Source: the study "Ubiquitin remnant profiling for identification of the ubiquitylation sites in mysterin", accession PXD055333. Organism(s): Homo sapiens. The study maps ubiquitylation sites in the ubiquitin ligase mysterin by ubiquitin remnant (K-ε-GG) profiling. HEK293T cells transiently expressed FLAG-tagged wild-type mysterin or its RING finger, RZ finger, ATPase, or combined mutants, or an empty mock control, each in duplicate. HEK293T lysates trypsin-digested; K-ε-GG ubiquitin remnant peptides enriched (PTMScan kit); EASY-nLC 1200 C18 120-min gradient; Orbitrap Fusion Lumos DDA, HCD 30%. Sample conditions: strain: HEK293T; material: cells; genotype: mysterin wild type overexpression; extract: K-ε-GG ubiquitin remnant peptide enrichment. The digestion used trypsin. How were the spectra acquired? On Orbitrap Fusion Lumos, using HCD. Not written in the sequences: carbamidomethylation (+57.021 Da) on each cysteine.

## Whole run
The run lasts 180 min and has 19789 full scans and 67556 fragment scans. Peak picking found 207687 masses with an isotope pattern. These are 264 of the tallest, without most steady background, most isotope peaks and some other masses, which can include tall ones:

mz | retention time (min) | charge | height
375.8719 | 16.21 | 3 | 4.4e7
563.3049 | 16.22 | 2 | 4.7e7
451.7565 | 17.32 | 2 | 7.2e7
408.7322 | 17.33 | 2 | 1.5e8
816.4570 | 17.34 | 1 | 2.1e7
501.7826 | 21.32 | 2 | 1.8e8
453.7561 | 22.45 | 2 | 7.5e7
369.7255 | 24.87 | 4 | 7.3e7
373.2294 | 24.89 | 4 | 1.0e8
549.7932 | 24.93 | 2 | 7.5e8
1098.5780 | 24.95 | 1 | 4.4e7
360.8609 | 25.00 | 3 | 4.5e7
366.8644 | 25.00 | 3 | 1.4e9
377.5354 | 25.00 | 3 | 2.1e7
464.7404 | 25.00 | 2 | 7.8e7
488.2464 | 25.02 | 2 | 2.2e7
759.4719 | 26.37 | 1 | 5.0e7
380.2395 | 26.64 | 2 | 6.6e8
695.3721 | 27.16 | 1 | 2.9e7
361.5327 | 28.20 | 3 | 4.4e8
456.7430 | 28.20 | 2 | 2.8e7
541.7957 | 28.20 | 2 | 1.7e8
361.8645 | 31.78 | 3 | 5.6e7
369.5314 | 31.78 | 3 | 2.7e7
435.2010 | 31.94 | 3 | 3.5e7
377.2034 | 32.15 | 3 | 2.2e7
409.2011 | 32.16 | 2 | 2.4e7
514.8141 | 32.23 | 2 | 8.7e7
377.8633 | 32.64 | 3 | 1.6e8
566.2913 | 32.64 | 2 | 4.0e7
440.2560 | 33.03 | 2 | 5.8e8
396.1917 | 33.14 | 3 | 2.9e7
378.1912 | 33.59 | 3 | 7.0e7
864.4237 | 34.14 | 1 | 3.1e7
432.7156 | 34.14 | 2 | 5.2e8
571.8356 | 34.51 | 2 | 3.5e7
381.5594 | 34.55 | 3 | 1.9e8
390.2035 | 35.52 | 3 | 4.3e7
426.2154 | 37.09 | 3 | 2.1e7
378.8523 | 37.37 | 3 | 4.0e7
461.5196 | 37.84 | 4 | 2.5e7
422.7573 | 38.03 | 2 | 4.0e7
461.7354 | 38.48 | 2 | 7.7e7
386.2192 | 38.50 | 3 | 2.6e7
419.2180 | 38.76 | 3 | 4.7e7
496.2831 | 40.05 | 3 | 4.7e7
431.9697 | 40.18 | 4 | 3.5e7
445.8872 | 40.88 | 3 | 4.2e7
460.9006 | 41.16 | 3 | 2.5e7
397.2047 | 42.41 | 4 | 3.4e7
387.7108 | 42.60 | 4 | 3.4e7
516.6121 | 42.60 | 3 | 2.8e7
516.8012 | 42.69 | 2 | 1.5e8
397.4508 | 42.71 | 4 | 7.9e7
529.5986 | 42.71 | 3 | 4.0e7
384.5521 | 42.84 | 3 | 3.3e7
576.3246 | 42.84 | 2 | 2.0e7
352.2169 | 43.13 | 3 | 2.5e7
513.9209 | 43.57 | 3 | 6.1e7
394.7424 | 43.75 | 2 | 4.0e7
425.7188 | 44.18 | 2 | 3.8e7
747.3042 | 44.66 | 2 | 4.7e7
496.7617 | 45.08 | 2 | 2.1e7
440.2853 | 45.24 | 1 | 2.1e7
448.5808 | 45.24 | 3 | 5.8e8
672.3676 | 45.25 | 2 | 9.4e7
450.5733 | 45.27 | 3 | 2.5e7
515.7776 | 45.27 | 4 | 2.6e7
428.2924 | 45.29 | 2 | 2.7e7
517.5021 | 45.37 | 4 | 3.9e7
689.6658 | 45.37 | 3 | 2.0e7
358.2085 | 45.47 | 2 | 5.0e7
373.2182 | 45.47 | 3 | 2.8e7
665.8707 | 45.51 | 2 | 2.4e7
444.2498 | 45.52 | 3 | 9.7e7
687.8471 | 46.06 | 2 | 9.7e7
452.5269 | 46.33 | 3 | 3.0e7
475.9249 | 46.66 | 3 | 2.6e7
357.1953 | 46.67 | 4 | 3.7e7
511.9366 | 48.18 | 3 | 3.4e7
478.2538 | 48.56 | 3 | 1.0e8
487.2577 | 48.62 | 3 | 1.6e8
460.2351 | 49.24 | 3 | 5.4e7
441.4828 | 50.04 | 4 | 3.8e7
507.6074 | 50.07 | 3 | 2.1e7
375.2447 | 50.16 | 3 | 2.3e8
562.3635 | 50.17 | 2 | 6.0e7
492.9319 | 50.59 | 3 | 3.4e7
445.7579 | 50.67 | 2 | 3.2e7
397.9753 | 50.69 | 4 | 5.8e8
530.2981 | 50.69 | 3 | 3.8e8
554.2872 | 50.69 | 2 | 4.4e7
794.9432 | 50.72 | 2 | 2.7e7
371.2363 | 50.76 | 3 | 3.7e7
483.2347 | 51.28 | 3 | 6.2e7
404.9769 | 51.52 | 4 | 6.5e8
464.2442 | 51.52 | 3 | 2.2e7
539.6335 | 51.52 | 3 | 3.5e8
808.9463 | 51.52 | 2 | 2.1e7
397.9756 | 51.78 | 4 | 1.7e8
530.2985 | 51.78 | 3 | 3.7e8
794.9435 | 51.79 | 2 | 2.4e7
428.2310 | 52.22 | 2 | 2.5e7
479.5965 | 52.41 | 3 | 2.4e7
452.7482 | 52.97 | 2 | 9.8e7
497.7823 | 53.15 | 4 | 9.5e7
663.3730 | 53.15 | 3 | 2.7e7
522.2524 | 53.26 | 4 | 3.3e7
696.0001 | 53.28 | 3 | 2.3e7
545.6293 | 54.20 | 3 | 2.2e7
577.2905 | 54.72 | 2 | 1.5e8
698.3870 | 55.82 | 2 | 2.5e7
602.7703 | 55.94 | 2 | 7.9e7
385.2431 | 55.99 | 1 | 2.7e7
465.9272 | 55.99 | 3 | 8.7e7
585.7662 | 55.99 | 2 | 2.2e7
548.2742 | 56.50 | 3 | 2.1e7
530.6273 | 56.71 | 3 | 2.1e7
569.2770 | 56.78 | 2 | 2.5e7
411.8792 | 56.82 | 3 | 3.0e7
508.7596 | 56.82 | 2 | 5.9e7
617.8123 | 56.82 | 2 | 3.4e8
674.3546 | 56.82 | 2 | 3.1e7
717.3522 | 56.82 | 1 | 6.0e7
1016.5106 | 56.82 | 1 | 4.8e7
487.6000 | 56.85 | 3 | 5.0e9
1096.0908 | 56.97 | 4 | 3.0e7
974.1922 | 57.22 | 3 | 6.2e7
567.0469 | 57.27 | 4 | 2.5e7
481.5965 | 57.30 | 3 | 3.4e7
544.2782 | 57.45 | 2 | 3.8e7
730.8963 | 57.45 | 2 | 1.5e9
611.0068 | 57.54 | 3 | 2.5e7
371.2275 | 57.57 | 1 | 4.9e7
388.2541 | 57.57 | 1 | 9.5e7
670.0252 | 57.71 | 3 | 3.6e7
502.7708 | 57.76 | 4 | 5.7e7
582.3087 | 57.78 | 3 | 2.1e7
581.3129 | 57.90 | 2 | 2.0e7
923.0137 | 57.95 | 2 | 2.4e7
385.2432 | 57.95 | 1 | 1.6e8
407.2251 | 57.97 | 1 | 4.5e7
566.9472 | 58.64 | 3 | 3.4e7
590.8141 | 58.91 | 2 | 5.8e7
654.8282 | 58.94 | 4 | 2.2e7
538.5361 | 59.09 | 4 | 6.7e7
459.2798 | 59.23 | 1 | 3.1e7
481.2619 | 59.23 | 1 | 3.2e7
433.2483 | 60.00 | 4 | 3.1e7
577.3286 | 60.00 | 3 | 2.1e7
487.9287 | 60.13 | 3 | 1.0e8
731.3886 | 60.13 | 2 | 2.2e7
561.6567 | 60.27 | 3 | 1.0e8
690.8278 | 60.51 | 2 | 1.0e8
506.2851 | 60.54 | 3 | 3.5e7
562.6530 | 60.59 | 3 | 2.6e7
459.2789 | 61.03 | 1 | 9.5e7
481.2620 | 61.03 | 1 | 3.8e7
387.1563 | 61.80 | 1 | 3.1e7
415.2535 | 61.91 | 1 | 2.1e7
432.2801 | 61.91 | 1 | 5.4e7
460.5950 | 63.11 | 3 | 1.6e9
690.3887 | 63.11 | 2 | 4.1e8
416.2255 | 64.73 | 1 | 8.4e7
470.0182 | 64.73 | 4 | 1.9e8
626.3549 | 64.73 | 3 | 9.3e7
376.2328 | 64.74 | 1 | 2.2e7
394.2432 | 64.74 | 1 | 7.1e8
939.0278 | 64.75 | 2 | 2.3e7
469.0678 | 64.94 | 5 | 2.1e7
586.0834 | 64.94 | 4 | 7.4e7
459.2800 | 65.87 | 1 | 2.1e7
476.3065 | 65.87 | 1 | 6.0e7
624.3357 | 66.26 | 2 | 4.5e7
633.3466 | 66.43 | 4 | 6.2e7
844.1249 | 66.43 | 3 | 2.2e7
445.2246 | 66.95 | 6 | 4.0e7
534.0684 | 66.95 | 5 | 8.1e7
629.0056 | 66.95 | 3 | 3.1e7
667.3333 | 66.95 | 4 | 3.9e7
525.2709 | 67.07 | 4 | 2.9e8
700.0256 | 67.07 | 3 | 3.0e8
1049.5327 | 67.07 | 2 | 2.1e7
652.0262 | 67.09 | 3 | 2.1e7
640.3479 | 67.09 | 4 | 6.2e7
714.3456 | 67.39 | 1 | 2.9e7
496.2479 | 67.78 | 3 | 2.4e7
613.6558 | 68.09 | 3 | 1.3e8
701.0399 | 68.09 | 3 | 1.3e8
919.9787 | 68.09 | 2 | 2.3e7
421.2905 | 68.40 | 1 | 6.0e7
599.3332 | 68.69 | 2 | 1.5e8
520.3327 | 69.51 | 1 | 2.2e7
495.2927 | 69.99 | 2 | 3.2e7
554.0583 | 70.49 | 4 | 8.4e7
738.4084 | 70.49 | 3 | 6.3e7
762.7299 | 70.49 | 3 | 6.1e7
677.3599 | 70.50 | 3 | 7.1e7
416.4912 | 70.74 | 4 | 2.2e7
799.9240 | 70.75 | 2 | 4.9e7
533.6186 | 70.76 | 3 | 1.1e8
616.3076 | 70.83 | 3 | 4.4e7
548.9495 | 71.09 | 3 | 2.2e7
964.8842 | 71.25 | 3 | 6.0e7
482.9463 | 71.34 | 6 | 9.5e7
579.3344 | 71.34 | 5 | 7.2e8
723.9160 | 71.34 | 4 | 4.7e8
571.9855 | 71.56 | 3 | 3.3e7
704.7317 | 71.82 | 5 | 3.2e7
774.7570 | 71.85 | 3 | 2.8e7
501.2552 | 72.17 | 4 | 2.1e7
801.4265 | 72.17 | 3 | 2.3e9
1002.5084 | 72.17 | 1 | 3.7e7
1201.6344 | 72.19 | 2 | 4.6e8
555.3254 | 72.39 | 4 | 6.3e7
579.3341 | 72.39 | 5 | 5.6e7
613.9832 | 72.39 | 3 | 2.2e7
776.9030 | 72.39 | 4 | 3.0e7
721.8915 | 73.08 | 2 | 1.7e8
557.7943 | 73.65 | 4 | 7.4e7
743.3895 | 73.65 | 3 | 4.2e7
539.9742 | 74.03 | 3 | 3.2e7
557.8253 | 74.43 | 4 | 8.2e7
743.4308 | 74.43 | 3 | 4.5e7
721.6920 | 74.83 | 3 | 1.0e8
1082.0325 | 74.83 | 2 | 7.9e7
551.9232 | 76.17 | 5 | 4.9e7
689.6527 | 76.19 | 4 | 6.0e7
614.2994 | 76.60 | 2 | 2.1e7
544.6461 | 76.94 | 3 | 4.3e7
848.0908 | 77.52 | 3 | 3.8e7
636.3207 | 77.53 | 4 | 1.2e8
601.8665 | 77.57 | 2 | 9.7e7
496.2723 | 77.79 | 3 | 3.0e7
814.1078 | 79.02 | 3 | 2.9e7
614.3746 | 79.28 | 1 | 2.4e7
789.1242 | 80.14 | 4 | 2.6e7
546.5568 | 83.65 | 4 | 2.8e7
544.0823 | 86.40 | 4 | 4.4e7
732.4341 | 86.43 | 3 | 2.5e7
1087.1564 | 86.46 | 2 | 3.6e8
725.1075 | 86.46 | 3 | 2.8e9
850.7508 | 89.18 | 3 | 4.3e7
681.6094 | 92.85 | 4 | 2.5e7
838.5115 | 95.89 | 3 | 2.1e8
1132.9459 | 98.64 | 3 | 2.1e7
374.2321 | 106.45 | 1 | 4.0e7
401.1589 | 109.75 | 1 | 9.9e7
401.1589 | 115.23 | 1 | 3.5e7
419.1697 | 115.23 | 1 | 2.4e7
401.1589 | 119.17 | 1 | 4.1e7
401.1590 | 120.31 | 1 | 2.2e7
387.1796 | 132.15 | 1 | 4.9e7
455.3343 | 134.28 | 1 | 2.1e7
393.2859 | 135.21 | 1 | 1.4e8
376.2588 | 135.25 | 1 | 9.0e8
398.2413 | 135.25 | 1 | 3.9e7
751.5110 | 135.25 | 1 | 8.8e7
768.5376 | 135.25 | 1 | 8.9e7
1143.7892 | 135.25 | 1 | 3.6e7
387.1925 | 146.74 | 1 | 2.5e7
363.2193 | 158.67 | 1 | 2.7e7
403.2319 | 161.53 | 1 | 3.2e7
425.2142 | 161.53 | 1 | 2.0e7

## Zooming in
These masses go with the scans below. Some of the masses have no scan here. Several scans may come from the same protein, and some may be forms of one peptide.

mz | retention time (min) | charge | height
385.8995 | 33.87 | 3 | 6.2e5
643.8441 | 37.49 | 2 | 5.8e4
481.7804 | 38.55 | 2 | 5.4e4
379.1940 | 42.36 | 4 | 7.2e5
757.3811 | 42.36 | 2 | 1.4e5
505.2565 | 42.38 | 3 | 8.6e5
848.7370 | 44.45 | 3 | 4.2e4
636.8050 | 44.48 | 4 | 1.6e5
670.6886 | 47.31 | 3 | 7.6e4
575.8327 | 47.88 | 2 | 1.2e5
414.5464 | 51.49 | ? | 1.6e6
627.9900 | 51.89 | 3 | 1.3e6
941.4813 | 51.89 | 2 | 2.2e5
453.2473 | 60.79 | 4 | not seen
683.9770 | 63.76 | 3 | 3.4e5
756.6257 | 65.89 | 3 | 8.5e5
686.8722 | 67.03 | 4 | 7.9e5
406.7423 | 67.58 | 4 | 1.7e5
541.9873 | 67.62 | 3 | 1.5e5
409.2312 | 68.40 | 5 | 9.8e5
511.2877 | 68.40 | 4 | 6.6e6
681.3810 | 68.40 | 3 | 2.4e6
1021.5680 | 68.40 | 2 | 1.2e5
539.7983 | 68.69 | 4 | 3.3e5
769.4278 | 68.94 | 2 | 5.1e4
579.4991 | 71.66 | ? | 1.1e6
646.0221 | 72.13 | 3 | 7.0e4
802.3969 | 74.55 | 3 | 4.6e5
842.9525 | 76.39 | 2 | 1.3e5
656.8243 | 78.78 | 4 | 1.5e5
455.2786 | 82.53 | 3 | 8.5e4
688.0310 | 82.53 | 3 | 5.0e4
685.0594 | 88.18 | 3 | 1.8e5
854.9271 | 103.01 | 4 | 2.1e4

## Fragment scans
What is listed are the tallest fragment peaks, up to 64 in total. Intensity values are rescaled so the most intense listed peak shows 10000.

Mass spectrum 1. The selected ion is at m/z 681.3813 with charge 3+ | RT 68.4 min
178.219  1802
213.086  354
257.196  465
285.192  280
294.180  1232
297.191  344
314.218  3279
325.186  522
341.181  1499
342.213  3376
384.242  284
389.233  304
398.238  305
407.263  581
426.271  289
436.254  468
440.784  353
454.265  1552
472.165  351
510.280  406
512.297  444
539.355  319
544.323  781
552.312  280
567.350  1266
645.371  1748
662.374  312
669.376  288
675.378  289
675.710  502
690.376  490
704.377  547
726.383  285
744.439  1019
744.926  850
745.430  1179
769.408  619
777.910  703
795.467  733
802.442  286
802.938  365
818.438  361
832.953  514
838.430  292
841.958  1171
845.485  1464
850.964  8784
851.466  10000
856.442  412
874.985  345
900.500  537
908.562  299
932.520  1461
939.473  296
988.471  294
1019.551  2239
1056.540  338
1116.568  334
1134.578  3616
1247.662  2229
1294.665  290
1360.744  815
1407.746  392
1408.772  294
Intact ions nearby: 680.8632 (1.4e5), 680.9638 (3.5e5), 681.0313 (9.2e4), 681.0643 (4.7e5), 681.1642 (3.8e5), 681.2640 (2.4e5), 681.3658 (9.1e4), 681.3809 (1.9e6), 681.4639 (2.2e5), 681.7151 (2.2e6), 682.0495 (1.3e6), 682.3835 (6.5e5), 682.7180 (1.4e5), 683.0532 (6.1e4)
Putative peptide: K[GG]VPDKLLDSSTVTHLFK 99%
Source protein: Proteasome subunit alpha type-6 (PSMA6, P60900)
Peak assignments:
* 213.086 = internal-PD
* 294.180 = y2
* 314.218 = a2
* 325.186 = b2-NH3
* 341.181 = internal-PDK
* 342.213 = b2
* 389.233 = b6-H2O^2
* 398.238 = b6^2
* 407.263 = y3
* 454.265 = internal-PDKL
* 510.280 = y9^2
* 512.297 = b8^2
* 544.323 = y4
* 567.350 = internal-PDKLL
* 645.371 = y5
* 675.378 = prec-H2O^3
* 675.710 = prec-NH3^3
* 690.376 = b12-H2O^2
* 744.439 = y6
* 744.926 = y13^2
* 745.430 = y13^2 isotope
* 795.467 = b6
* 802.442 = y14^2
* 802.938 = y14^2 isotope
* 818.438 = b14^2
* 841.958 = y15-H2O^2
* 845.485 = y7
* 850.964 = y15^2
* 851.466 = y15^2 isotope
* 874.985 = b15^2
* 900.500 = y16^2
* 908.562 = b7
* 932.520 = y8
* 1019.551 = y9
* 1116.568 = y10-H2O
* 1134.578 = y10
* 1247.662 = y11
* 1360.744 = y12

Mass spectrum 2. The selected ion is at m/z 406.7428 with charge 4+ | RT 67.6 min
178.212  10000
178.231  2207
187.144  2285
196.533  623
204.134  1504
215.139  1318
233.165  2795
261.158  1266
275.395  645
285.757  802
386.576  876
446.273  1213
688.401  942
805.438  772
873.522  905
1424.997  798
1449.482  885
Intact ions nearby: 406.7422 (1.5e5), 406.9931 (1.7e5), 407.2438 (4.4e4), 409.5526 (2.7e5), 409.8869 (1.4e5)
Putative peptide: LFITIYKDALK[GG]GK 90%
Source protein: Zinc finger FYVE domain-containing protein 16 (ZFYVE16, Q7Z3T8)
Peak assignments:
* 204.134 = y2
* 233.165 = a2
* 261.158 = b2
* 446.273 = y3
* 873.522 = y7

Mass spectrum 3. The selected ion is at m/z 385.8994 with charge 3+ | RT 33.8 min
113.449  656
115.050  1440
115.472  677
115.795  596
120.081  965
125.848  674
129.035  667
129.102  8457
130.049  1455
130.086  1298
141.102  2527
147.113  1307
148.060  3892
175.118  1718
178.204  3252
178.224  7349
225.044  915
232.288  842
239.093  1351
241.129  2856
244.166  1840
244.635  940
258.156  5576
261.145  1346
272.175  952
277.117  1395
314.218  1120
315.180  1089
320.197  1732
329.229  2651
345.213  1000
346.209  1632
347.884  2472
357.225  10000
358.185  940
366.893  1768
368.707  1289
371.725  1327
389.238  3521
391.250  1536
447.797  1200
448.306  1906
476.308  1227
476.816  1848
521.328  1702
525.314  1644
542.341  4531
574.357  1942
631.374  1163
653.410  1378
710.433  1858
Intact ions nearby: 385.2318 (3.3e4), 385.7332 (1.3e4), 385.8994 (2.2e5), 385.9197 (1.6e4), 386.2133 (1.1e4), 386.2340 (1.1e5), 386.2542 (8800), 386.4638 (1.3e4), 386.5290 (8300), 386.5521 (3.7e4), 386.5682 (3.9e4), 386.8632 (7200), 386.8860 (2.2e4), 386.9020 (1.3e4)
Putative peptide: TRVPAK[GG]KLE 60%; else TRVPAKK[GG]LE 30%
The site of the modification is ambiguous.
Source protein: Transmembrane protein 43 (TMEM43, Q9BTV4)
Peak assignments (top candidate):
* 130.049 = y1-H2O
* 148.060 = y1
* 241.129 = b2-NH3
* 258.156 = b2
* 261.145 = y2
* 329.229 = a3
* 357.225 = b3
* 389.238 = y3
* 525.314 = b5
* 631.374 = y4

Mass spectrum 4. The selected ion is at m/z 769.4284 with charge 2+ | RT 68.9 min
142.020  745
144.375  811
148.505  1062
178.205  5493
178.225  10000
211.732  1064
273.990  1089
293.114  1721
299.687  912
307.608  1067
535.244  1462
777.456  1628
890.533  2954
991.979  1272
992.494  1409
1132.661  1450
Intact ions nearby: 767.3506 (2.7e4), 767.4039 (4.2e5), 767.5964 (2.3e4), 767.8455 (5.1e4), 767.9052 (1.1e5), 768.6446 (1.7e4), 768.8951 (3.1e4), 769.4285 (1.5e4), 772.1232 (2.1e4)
Putative peptide: EYIEIITSSIK[GG]K 80%; else EYIEIITSSIKK[GG] 5%
The site of the modification is ambiguous.
Source protein: Protein BRICK1 (BRK1, Q8WUW1)
Peak assignments (top candidate):
* 293.114 = b2
* 535.244 = b4
* 777.456 = y6
* 890.533 = y7
* 1132.661 = y9

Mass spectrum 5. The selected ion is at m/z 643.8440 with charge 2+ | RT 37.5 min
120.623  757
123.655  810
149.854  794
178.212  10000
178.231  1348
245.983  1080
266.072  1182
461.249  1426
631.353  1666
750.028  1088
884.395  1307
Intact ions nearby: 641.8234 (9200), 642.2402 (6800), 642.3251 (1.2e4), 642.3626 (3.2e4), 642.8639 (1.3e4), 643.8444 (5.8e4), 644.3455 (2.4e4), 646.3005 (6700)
Putative peptide: GEVQK[GG]AVNTAR 60%
Source protein: Syntaxin-10 (STX10, O60499), if the peptide is right
Peak assignments:
* 461.249 = y4
* 631.353 = y6

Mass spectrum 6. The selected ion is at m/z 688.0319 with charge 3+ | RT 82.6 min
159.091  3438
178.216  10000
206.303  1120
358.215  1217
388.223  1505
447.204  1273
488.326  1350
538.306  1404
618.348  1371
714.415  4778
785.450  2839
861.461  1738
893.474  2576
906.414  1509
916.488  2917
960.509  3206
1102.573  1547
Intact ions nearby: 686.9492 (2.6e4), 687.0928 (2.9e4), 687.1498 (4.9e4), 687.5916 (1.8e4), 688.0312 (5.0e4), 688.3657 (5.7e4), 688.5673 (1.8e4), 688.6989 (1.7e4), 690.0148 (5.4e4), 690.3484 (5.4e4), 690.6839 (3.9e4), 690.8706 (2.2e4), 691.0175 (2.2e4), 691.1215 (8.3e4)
Putative peptide: K[GG]SLVGTPYWMAPELISR 90%
Source protein: Serine/threonine-protein kinase PAK 4 (PAK4, O96013)
Peak assignments:
* 159.091 = immonium W
* 358.215 = y3-NH3
* 447.204 = internal-PYW
* 488.326 = y4
* 714.415 = y6
* 785.450 = y7
* 916.488 = y8
* 960.509 = b8
* 1102.573 = y9

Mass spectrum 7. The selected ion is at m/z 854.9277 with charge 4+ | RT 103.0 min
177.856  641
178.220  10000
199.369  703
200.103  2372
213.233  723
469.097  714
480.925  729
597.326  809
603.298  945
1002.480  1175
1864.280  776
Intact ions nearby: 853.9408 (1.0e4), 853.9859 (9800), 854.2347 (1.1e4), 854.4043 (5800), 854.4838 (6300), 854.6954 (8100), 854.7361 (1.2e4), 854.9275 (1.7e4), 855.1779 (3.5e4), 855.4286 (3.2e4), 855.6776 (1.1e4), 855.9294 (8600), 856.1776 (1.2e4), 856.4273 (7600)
Putative peptide: AQVDPLSALK[GG]YLQNDLYITVDHSDPEETK 60%
Source protein: Muskelin (MKLN1, Q9UL63), if the peptide is right
Peak assignments:
* 200.103 = b2
* 603.298 = y5
* 1002.480 = y17^2

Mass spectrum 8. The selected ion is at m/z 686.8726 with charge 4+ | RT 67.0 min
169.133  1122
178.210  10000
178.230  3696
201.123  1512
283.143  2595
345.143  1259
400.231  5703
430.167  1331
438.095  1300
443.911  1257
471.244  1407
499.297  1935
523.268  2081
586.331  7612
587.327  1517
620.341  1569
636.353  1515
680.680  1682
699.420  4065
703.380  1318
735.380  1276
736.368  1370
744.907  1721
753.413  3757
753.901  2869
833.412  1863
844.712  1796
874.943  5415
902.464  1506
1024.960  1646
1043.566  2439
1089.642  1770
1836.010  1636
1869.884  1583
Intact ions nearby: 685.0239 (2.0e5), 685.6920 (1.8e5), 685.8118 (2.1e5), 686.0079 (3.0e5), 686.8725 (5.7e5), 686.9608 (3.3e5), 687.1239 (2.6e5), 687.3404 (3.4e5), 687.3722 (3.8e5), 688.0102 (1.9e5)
Putative peptide: AK[GG]AAIHQILTENTPVSEQLSVPQR 90%
Source protein: Tudor and KH domain-containing protein (TDRKH, Q9Y2W6)
Peak assignments:
* 345.143 = internal-TEN
* 400.231 = y3
* 499.297 = y4
* 586.331 = y5
* 620.341 = y11^2
* 699.420 = y6
* 744.907 = b13-NH3^2
* 753.413 = b13^2
* 1043.566 = y9

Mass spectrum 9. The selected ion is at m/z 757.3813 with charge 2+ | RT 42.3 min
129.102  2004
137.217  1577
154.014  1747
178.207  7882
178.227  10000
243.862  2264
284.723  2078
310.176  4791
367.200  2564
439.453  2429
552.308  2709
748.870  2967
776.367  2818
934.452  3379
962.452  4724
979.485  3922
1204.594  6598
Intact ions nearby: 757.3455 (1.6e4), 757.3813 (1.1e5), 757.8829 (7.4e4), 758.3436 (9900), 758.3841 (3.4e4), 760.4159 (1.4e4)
Putative peptide: ARYEAANWK[GG]YK 90%
Source protein: Proteasome subunit alpha type-6 (PSMA6, P60900)
Peak assignments:
* 129.102 = y1-H2O
* 310.176 = y2
* 552.308 = y3
* 748.870 = prec-NH3^2
* 776.367 = b7
* 934.452 = a8
* 962.452 = b8
* 1204.594 = b9

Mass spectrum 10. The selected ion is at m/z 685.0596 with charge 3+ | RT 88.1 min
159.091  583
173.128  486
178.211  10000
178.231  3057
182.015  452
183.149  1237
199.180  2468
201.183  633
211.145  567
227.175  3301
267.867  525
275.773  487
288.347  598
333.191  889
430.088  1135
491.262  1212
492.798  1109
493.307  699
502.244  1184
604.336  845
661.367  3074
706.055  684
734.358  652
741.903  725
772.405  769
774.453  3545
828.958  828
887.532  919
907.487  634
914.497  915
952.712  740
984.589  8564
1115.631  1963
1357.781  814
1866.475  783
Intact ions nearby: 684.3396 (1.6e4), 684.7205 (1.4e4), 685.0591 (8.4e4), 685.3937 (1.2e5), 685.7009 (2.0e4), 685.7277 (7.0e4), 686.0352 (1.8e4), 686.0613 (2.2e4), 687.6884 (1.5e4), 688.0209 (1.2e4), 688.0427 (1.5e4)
Putative peptide: LLLNNGAK[GG]MPILGLGTWK 99%
Source protein: Aldo-keto reductase family 1 member B1 (AKR1B1, P15121)
Peak assignments:
* 159.091 = immonium W
* 183.149 = internal-PI-CO
* 199.180 = a2
* 211.145 = internal-PI
* 227.175 = b2
* 333.191 = y2
* 491.262 = y4
* 492.798 = y9^2
* 502.244 = internal-GAK[GG]M
* 661.367 = y6
* 774.453 = y7
* 887.532 = y8
* 984.589 = y9
* 1115.631 = y10
* 1357.781 = y11

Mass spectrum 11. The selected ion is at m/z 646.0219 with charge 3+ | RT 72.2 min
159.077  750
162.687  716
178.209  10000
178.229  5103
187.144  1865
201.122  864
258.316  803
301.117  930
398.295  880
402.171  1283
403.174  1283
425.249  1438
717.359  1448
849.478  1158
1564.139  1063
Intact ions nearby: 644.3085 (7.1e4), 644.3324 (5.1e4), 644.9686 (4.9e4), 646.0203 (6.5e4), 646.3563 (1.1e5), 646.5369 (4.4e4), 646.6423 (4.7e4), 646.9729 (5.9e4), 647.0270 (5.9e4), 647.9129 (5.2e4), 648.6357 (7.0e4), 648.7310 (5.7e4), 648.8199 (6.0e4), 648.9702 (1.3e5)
Putative peptide: SLSLSK[GG]LEDPHVDIIR 60%
Source protein: Transmembrane protein 43 (TMEM43, Q9BTV4), if the peptide is right
Peak assignments:
* 201.122 = b2
* 425.249 = y7^2
* 849.478 = y7

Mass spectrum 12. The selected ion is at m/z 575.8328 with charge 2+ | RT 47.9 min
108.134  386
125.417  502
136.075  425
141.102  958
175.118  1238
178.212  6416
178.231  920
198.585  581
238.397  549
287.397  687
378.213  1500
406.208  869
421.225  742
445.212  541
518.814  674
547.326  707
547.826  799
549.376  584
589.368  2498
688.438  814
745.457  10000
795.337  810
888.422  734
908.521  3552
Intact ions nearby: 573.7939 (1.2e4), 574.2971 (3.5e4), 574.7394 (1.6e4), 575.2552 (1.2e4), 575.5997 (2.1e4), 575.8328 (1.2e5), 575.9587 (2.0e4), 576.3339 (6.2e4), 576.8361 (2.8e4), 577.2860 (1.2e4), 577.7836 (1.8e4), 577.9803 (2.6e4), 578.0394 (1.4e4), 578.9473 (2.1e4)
Putative peptide: K[GG]YGVTTIVR 70%; else K[GG]YGVTTLVR 30%
Leucine and isoleucine cannot be told apart here.
Source protein: Protein tyrosine phosphatase type IVA 1 (PTP4A1, Q93096) (or a close relative)
Peak assignments (top candidate):
* 136.075 = immonium Y
* 175.118 = y1
* 378.213 = a2
* 406.208 = b2
* 589.368 = y5
* 688.438 = y6
* 745.457 = y7
* 908.521 = y8

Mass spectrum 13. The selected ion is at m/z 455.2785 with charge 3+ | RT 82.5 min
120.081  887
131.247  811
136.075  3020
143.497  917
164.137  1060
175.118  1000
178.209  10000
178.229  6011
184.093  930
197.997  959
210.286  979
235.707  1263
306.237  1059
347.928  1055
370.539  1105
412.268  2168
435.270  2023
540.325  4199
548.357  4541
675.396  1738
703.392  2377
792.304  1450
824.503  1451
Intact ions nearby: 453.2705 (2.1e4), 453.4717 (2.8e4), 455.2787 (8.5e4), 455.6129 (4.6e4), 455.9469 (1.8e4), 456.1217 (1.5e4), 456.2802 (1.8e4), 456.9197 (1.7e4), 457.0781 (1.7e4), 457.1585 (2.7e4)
Putative peptide: RALAQYLLFLR 99%
Source protein: Peroxisomal membrane protein 2 (PXMP2, Q9NR77)
Peak assignments:
* 120.081 = immonium F
* 136.075 = immonium Y
* 175.118 = y1
* 412.268 = b4
* 435.270 = y3
* 540.325 = b5
* 548.357 = y4
* 675.396 = a6
* 703.392 = b6
* 824.503 = y6

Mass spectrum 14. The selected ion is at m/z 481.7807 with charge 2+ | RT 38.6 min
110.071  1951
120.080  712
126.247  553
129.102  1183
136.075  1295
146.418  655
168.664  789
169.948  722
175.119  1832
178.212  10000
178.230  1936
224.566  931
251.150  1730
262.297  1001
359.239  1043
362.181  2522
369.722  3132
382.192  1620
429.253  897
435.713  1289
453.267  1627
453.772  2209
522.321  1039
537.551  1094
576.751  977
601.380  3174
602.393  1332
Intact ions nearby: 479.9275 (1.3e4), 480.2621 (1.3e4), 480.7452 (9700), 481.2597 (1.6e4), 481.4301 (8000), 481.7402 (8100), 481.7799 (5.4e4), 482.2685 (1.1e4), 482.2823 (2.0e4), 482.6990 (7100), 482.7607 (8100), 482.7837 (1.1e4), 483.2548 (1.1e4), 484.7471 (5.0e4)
Putative peptide: [Gln->pyro-Glu]-QLHK[GG]ALR 98%
Source protein: DNA primase large subunit (PRIM2, P49643)
Peak assignments:
* 110.071 = immonium H
* 175.119 = y1
* 359.239 = y3
* 362.181 = b3
* 369.722 = y5^2
* 601.380 = y4

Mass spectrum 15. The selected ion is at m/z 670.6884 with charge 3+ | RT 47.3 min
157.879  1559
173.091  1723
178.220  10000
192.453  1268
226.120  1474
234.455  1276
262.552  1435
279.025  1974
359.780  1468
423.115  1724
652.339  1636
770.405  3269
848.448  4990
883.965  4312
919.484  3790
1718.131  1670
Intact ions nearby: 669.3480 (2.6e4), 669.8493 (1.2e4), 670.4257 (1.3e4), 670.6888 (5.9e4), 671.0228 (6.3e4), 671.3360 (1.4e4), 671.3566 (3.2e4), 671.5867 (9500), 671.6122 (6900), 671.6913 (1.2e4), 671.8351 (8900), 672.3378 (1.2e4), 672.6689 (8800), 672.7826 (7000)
Putative peptide: ATAAGVKQTESTSFLEK[GG]K 25%; else ATAAGVK[GG]QTESTSFLEKK 20%; else ATAAGVKQTESTSFLEKK[GG] 15%
The site of the modification is ambiguous.
Source protein: Proteasome subunit alpha type-6 (PSMA6, P60900), if the peptide is right
Peak assignments (top candidate):
* 173.091 = b2
* 226.120 = b3-H2O
* 770.405 = y12^2
* 848.448 = y14^2
* 883.965 = y15^2
* 919.484 = y16^2

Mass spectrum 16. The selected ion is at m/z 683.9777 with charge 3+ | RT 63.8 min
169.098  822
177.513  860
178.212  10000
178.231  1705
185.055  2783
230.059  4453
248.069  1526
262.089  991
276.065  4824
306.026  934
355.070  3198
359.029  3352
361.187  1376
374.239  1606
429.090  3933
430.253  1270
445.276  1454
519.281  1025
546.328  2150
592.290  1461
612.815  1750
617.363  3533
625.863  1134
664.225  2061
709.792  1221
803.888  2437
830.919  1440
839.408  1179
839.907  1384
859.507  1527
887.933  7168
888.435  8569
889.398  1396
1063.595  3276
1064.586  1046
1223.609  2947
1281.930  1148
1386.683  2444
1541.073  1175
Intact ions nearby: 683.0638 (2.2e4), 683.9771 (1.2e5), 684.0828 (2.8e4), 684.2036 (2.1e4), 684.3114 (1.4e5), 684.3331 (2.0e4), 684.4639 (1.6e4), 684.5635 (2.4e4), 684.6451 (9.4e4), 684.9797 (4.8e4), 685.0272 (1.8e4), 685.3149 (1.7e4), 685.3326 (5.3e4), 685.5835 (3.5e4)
Putative peptide: CDPAGYYCGFK[GG]ATAAGVK 99%
Source protein: Proteasome subunit alpha type-6 (PSMA6, P60900)
Peak assignments:
* 248.069 = a2
* 276.065 = b2
* 374.239 = y4
* 430.253 = y8^2
* 445.276 = y5
* 546.328 = y6
* 592.290 = y16^3
* 617.363 = y7
* 803.888 = y14^2
* 839.408 = y15^2
* 839.907 = y15^2 isotope
* 859.507 = y8
* 887.933 = y16^2
* 888.435 = y16^2 isotope
* 1063.595 = y10
* 1223.609 = y11
* 1386.683 = y12

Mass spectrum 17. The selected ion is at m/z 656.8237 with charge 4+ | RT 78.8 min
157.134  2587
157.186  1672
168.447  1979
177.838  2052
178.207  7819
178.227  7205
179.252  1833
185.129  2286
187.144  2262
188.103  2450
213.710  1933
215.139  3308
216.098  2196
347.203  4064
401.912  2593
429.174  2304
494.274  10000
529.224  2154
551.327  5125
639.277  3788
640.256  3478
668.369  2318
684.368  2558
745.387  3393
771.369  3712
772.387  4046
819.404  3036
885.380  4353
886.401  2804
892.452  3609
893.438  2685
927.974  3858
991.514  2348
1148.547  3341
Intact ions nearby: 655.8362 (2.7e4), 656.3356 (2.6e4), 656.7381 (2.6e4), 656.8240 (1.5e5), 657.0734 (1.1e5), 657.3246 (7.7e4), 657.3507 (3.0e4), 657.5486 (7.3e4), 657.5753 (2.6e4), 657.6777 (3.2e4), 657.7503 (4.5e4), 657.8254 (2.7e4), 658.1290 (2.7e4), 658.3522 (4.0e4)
Putative peptide: NTLDGYGIHPK[GG]SIDLDNYFTAR 90%
Source protein: Endoplasmic reticulum membrane sensor NFE2L1 (NFE2L1, Q14494)
Peak assignments:
* 188.103 = a2
* 216.098 = b2
* 347.203 = y3
* 494.274 = y4
* 771.369 = y6
* 886.401 = y7
* 1148.547 = y19^2

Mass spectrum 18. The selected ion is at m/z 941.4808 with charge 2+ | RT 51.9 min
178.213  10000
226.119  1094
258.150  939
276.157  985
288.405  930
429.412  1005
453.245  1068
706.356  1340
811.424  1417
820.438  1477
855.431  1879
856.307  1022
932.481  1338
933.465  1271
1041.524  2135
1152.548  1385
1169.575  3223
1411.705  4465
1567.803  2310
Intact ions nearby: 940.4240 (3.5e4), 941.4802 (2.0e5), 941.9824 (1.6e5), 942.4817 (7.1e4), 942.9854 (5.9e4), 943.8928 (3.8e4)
Putative peptide: ATAAGVK[GG]QTESTSFLEK 90%
Source protein: Proteasome subunit alpha type-6 (PSMA6, P60900)
Peak assignments:
* 226.119 = b3-H2O
* 258.150 = y2-H2O
* 276.157 = y2
* 453.245 = b6-H2O
* 706.356 = y11^2
* 811.424 = y7
* 855.431 = y15^2
* 932.481 = prec-H2O^2
* 1041.524 = y9
* 1152.548 = y10-NH3
* 1169.575 = y10
* 1411.705 = y11
* 1567.803 = y13

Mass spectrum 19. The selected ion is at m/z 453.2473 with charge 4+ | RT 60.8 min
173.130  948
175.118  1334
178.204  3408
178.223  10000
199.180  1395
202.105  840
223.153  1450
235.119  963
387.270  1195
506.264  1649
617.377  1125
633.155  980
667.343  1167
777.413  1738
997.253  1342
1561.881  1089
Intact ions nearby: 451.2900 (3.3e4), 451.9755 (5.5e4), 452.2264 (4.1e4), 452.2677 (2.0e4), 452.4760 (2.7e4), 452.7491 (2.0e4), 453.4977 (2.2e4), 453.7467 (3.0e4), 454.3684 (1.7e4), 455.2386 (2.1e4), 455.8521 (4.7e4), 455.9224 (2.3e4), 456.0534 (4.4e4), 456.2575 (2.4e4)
Putative peptide: ILCK[GG]GLPHCMVIVR 90%
Source protein: F-box/LRR-repeat protein 12 (FBXL12, Q9NXK8)
Peak assignments:
* 175.118 = y1
* 199.180 = a2
* 387.270 = y3
* 506.264 = y8^2
* 617.377 = y5
* 777.413 = y6

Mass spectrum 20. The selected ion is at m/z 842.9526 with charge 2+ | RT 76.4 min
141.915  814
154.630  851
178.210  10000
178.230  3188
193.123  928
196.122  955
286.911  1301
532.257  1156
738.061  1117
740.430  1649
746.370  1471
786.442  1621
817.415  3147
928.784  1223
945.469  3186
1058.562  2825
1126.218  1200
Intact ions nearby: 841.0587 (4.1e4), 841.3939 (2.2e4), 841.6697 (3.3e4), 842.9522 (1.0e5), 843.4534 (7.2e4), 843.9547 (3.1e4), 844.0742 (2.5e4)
Putative peptide: GLVDK[GG]LQALTGNEGR 90%
Source protein: Anamorsin (CIAPIN1, Q6FI81)
Peak assignments:
* 532.257 = y5
* 740.430 = b6
* 746.370 = y7
* 817.415 = y8
* 945.469 = y9
* 1058.562 = y10

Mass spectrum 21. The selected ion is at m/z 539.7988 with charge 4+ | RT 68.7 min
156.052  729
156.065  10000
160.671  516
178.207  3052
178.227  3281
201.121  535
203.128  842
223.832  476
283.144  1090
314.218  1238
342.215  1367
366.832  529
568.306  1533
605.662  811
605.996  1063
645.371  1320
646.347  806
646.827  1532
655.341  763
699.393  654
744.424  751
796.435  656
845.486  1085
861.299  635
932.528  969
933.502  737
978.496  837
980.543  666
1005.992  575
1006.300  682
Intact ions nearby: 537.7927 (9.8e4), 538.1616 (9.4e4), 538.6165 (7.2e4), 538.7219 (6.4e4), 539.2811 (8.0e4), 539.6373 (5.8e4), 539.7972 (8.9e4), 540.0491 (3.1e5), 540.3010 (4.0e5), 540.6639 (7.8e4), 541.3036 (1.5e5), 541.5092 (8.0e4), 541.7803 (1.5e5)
Putative peptide: K[GG]VPDK[GG]LLDSSTVTHLFK 40%
Source protein: Proteasome subunit alpha type-6 (PSMA6, P60900), if the peptide is right
Peak assignments:
* 314.218 = a2
* 342.215 = b2
* 605.662 = y15^3
* 605.996 = y15^3 isotope
* 645.371 = y5
* 796.435 = b5
* 845.486 = y7
* 932.528 = y8

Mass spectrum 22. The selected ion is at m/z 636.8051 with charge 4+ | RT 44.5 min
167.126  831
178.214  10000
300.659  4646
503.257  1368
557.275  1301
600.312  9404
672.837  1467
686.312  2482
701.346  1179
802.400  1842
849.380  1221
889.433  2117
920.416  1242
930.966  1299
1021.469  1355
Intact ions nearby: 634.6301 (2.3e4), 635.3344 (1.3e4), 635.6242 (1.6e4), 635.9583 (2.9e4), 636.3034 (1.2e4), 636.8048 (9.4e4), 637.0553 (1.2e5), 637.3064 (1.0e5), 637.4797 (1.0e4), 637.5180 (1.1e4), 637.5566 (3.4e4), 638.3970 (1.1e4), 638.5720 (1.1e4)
Putative peptide: GKADGGAEYATYQTK[GG]STTPAEQR 90%
Source protein: Isoform B of Membrane cofactor protein (CD46, P15529-2) (or a close relative)
Peak assignments:
* 300.659 = y5^2
* 503.257 = y4
* 557.275 = b7
* 600.312 = y5
* 686.312 = b8
* 701.346 = y6
* 802.400 = y7
* 849.380 = b9
* 889.433 = y8
* 920.416 = b10
* 1021.469 = b11

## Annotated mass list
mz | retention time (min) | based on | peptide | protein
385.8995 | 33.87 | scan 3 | TRVPAK[GG]KLE (site uncertain) | TMEM43
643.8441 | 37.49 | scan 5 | GEVQK[GG]AVNTAR (uncertain) | STX10, if the peptide is right
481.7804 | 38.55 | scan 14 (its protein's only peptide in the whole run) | [Gln->pyro-Glu]-QLHK[GG]ALR | PRIM2 (rests on one peptide)
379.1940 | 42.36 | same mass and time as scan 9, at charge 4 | ARYEAANWK[GG]YK | PSMA6
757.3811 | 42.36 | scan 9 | ARYEAANWK[GG]YK | PSMA6
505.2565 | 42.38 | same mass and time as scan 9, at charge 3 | ARYEAANWK[GG]YK | PSMA6
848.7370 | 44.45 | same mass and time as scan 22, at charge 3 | GKADGGAEYATYQTK[GG]STTPAEQR | CD46 (or a close relative)
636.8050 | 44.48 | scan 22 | GKADGGAEYATYQTK[GG]STTPAEQR | CD46 (or a close relative)
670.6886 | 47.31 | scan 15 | ATAAGVKQTESTSFLEK[GG]K (only a guess) | PSMA6, if the peptide is right
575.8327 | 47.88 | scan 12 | K[GG]YGVTTIVR (I or L uncertain) | PTP4A1 (or a close relative)
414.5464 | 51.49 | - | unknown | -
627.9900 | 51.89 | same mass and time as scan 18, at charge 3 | ATAAGVK[GG]QTESTSFLEK | PSMA6
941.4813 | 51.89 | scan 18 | ATAAGVK[GG]QTESTSFLEK | PSMA6
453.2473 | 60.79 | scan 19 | ILCK[GG]GLPHCMVIVR | FBXL12
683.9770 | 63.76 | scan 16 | CDPAGYYCGFK[GG]ATAAGVK | PSMA6
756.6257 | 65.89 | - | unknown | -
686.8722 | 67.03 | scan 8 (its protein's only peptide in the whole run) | AK[GG]AAIHQILTENTPVSEQLSVPQR | TDRKH (rests on one peptide)
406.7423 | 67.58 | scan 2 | LFITIYKDALK[GG]GK | ZFYVE16
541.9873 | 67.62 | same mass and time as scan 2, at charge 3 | LFITIYKDALK[GG]GK | ZFYVE16
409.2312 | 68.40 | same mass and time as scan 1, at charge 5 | K[GG]VPDKLLDSSTVTHLFK | PSMA6
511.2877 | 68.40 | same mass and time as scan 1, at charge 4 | K[GG]VPDKLLDSSTVTHLFK | PSMA6
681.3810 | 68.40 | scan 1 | K[GG]VPDKLLDSSTVTHLFK | PSMA6
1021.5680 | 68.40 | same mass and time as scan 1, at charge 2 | K[GG]VPDKLLDSSTVTHLFK | PSMA6
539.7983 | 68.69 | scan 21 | K[GG]VPDK[GG]LLDSSTVTHLFK (only a guess) | PSMA6, if the peptide is right
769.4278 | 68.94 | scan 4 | EYIEIITSSIK[GG]K (site uncertain) | BRK1
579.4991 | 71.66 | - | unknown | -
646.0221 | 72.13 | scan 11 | SLSLSK[GG]LEDPHVDIIR (uncertain) | TMEM43, if the peptide is right
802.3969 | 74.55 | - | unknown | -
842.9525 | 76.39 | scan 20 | GLVDK[GG]LQALTGNEGR | CIAPIN1
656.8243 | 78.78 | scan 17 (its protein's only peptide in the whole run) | NTLDGYGIHPK[GG]SIDLDNYFTAR | NFE2L1 (rests on one peptide)
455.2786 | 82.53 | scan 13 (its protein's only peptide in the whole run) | RALAQYLLFLR | PXMP2 (rests on one peptide)
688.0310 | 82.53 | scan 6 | K[GG]SLVGTPYWMAPELISR | PAK4
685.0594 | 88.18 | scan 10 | LLLNNGAK[GG]MPILGLGTWK | AKR1B1
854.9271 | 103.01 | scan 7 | AQVDPLSALK[GG]YLQNDLYITVDHSDPEETK (uncertain) | MKLN1, if the peptide is right

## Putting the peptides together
- Scans 1, 9, 16 and 18: 4 peptides of Proteasome subunit alpha type-6 (PSMA6, P60900). These scans cover residues 55-71, 94-104 and 154-181 of its 246 residues. Scans 15 and 21 may belong here too.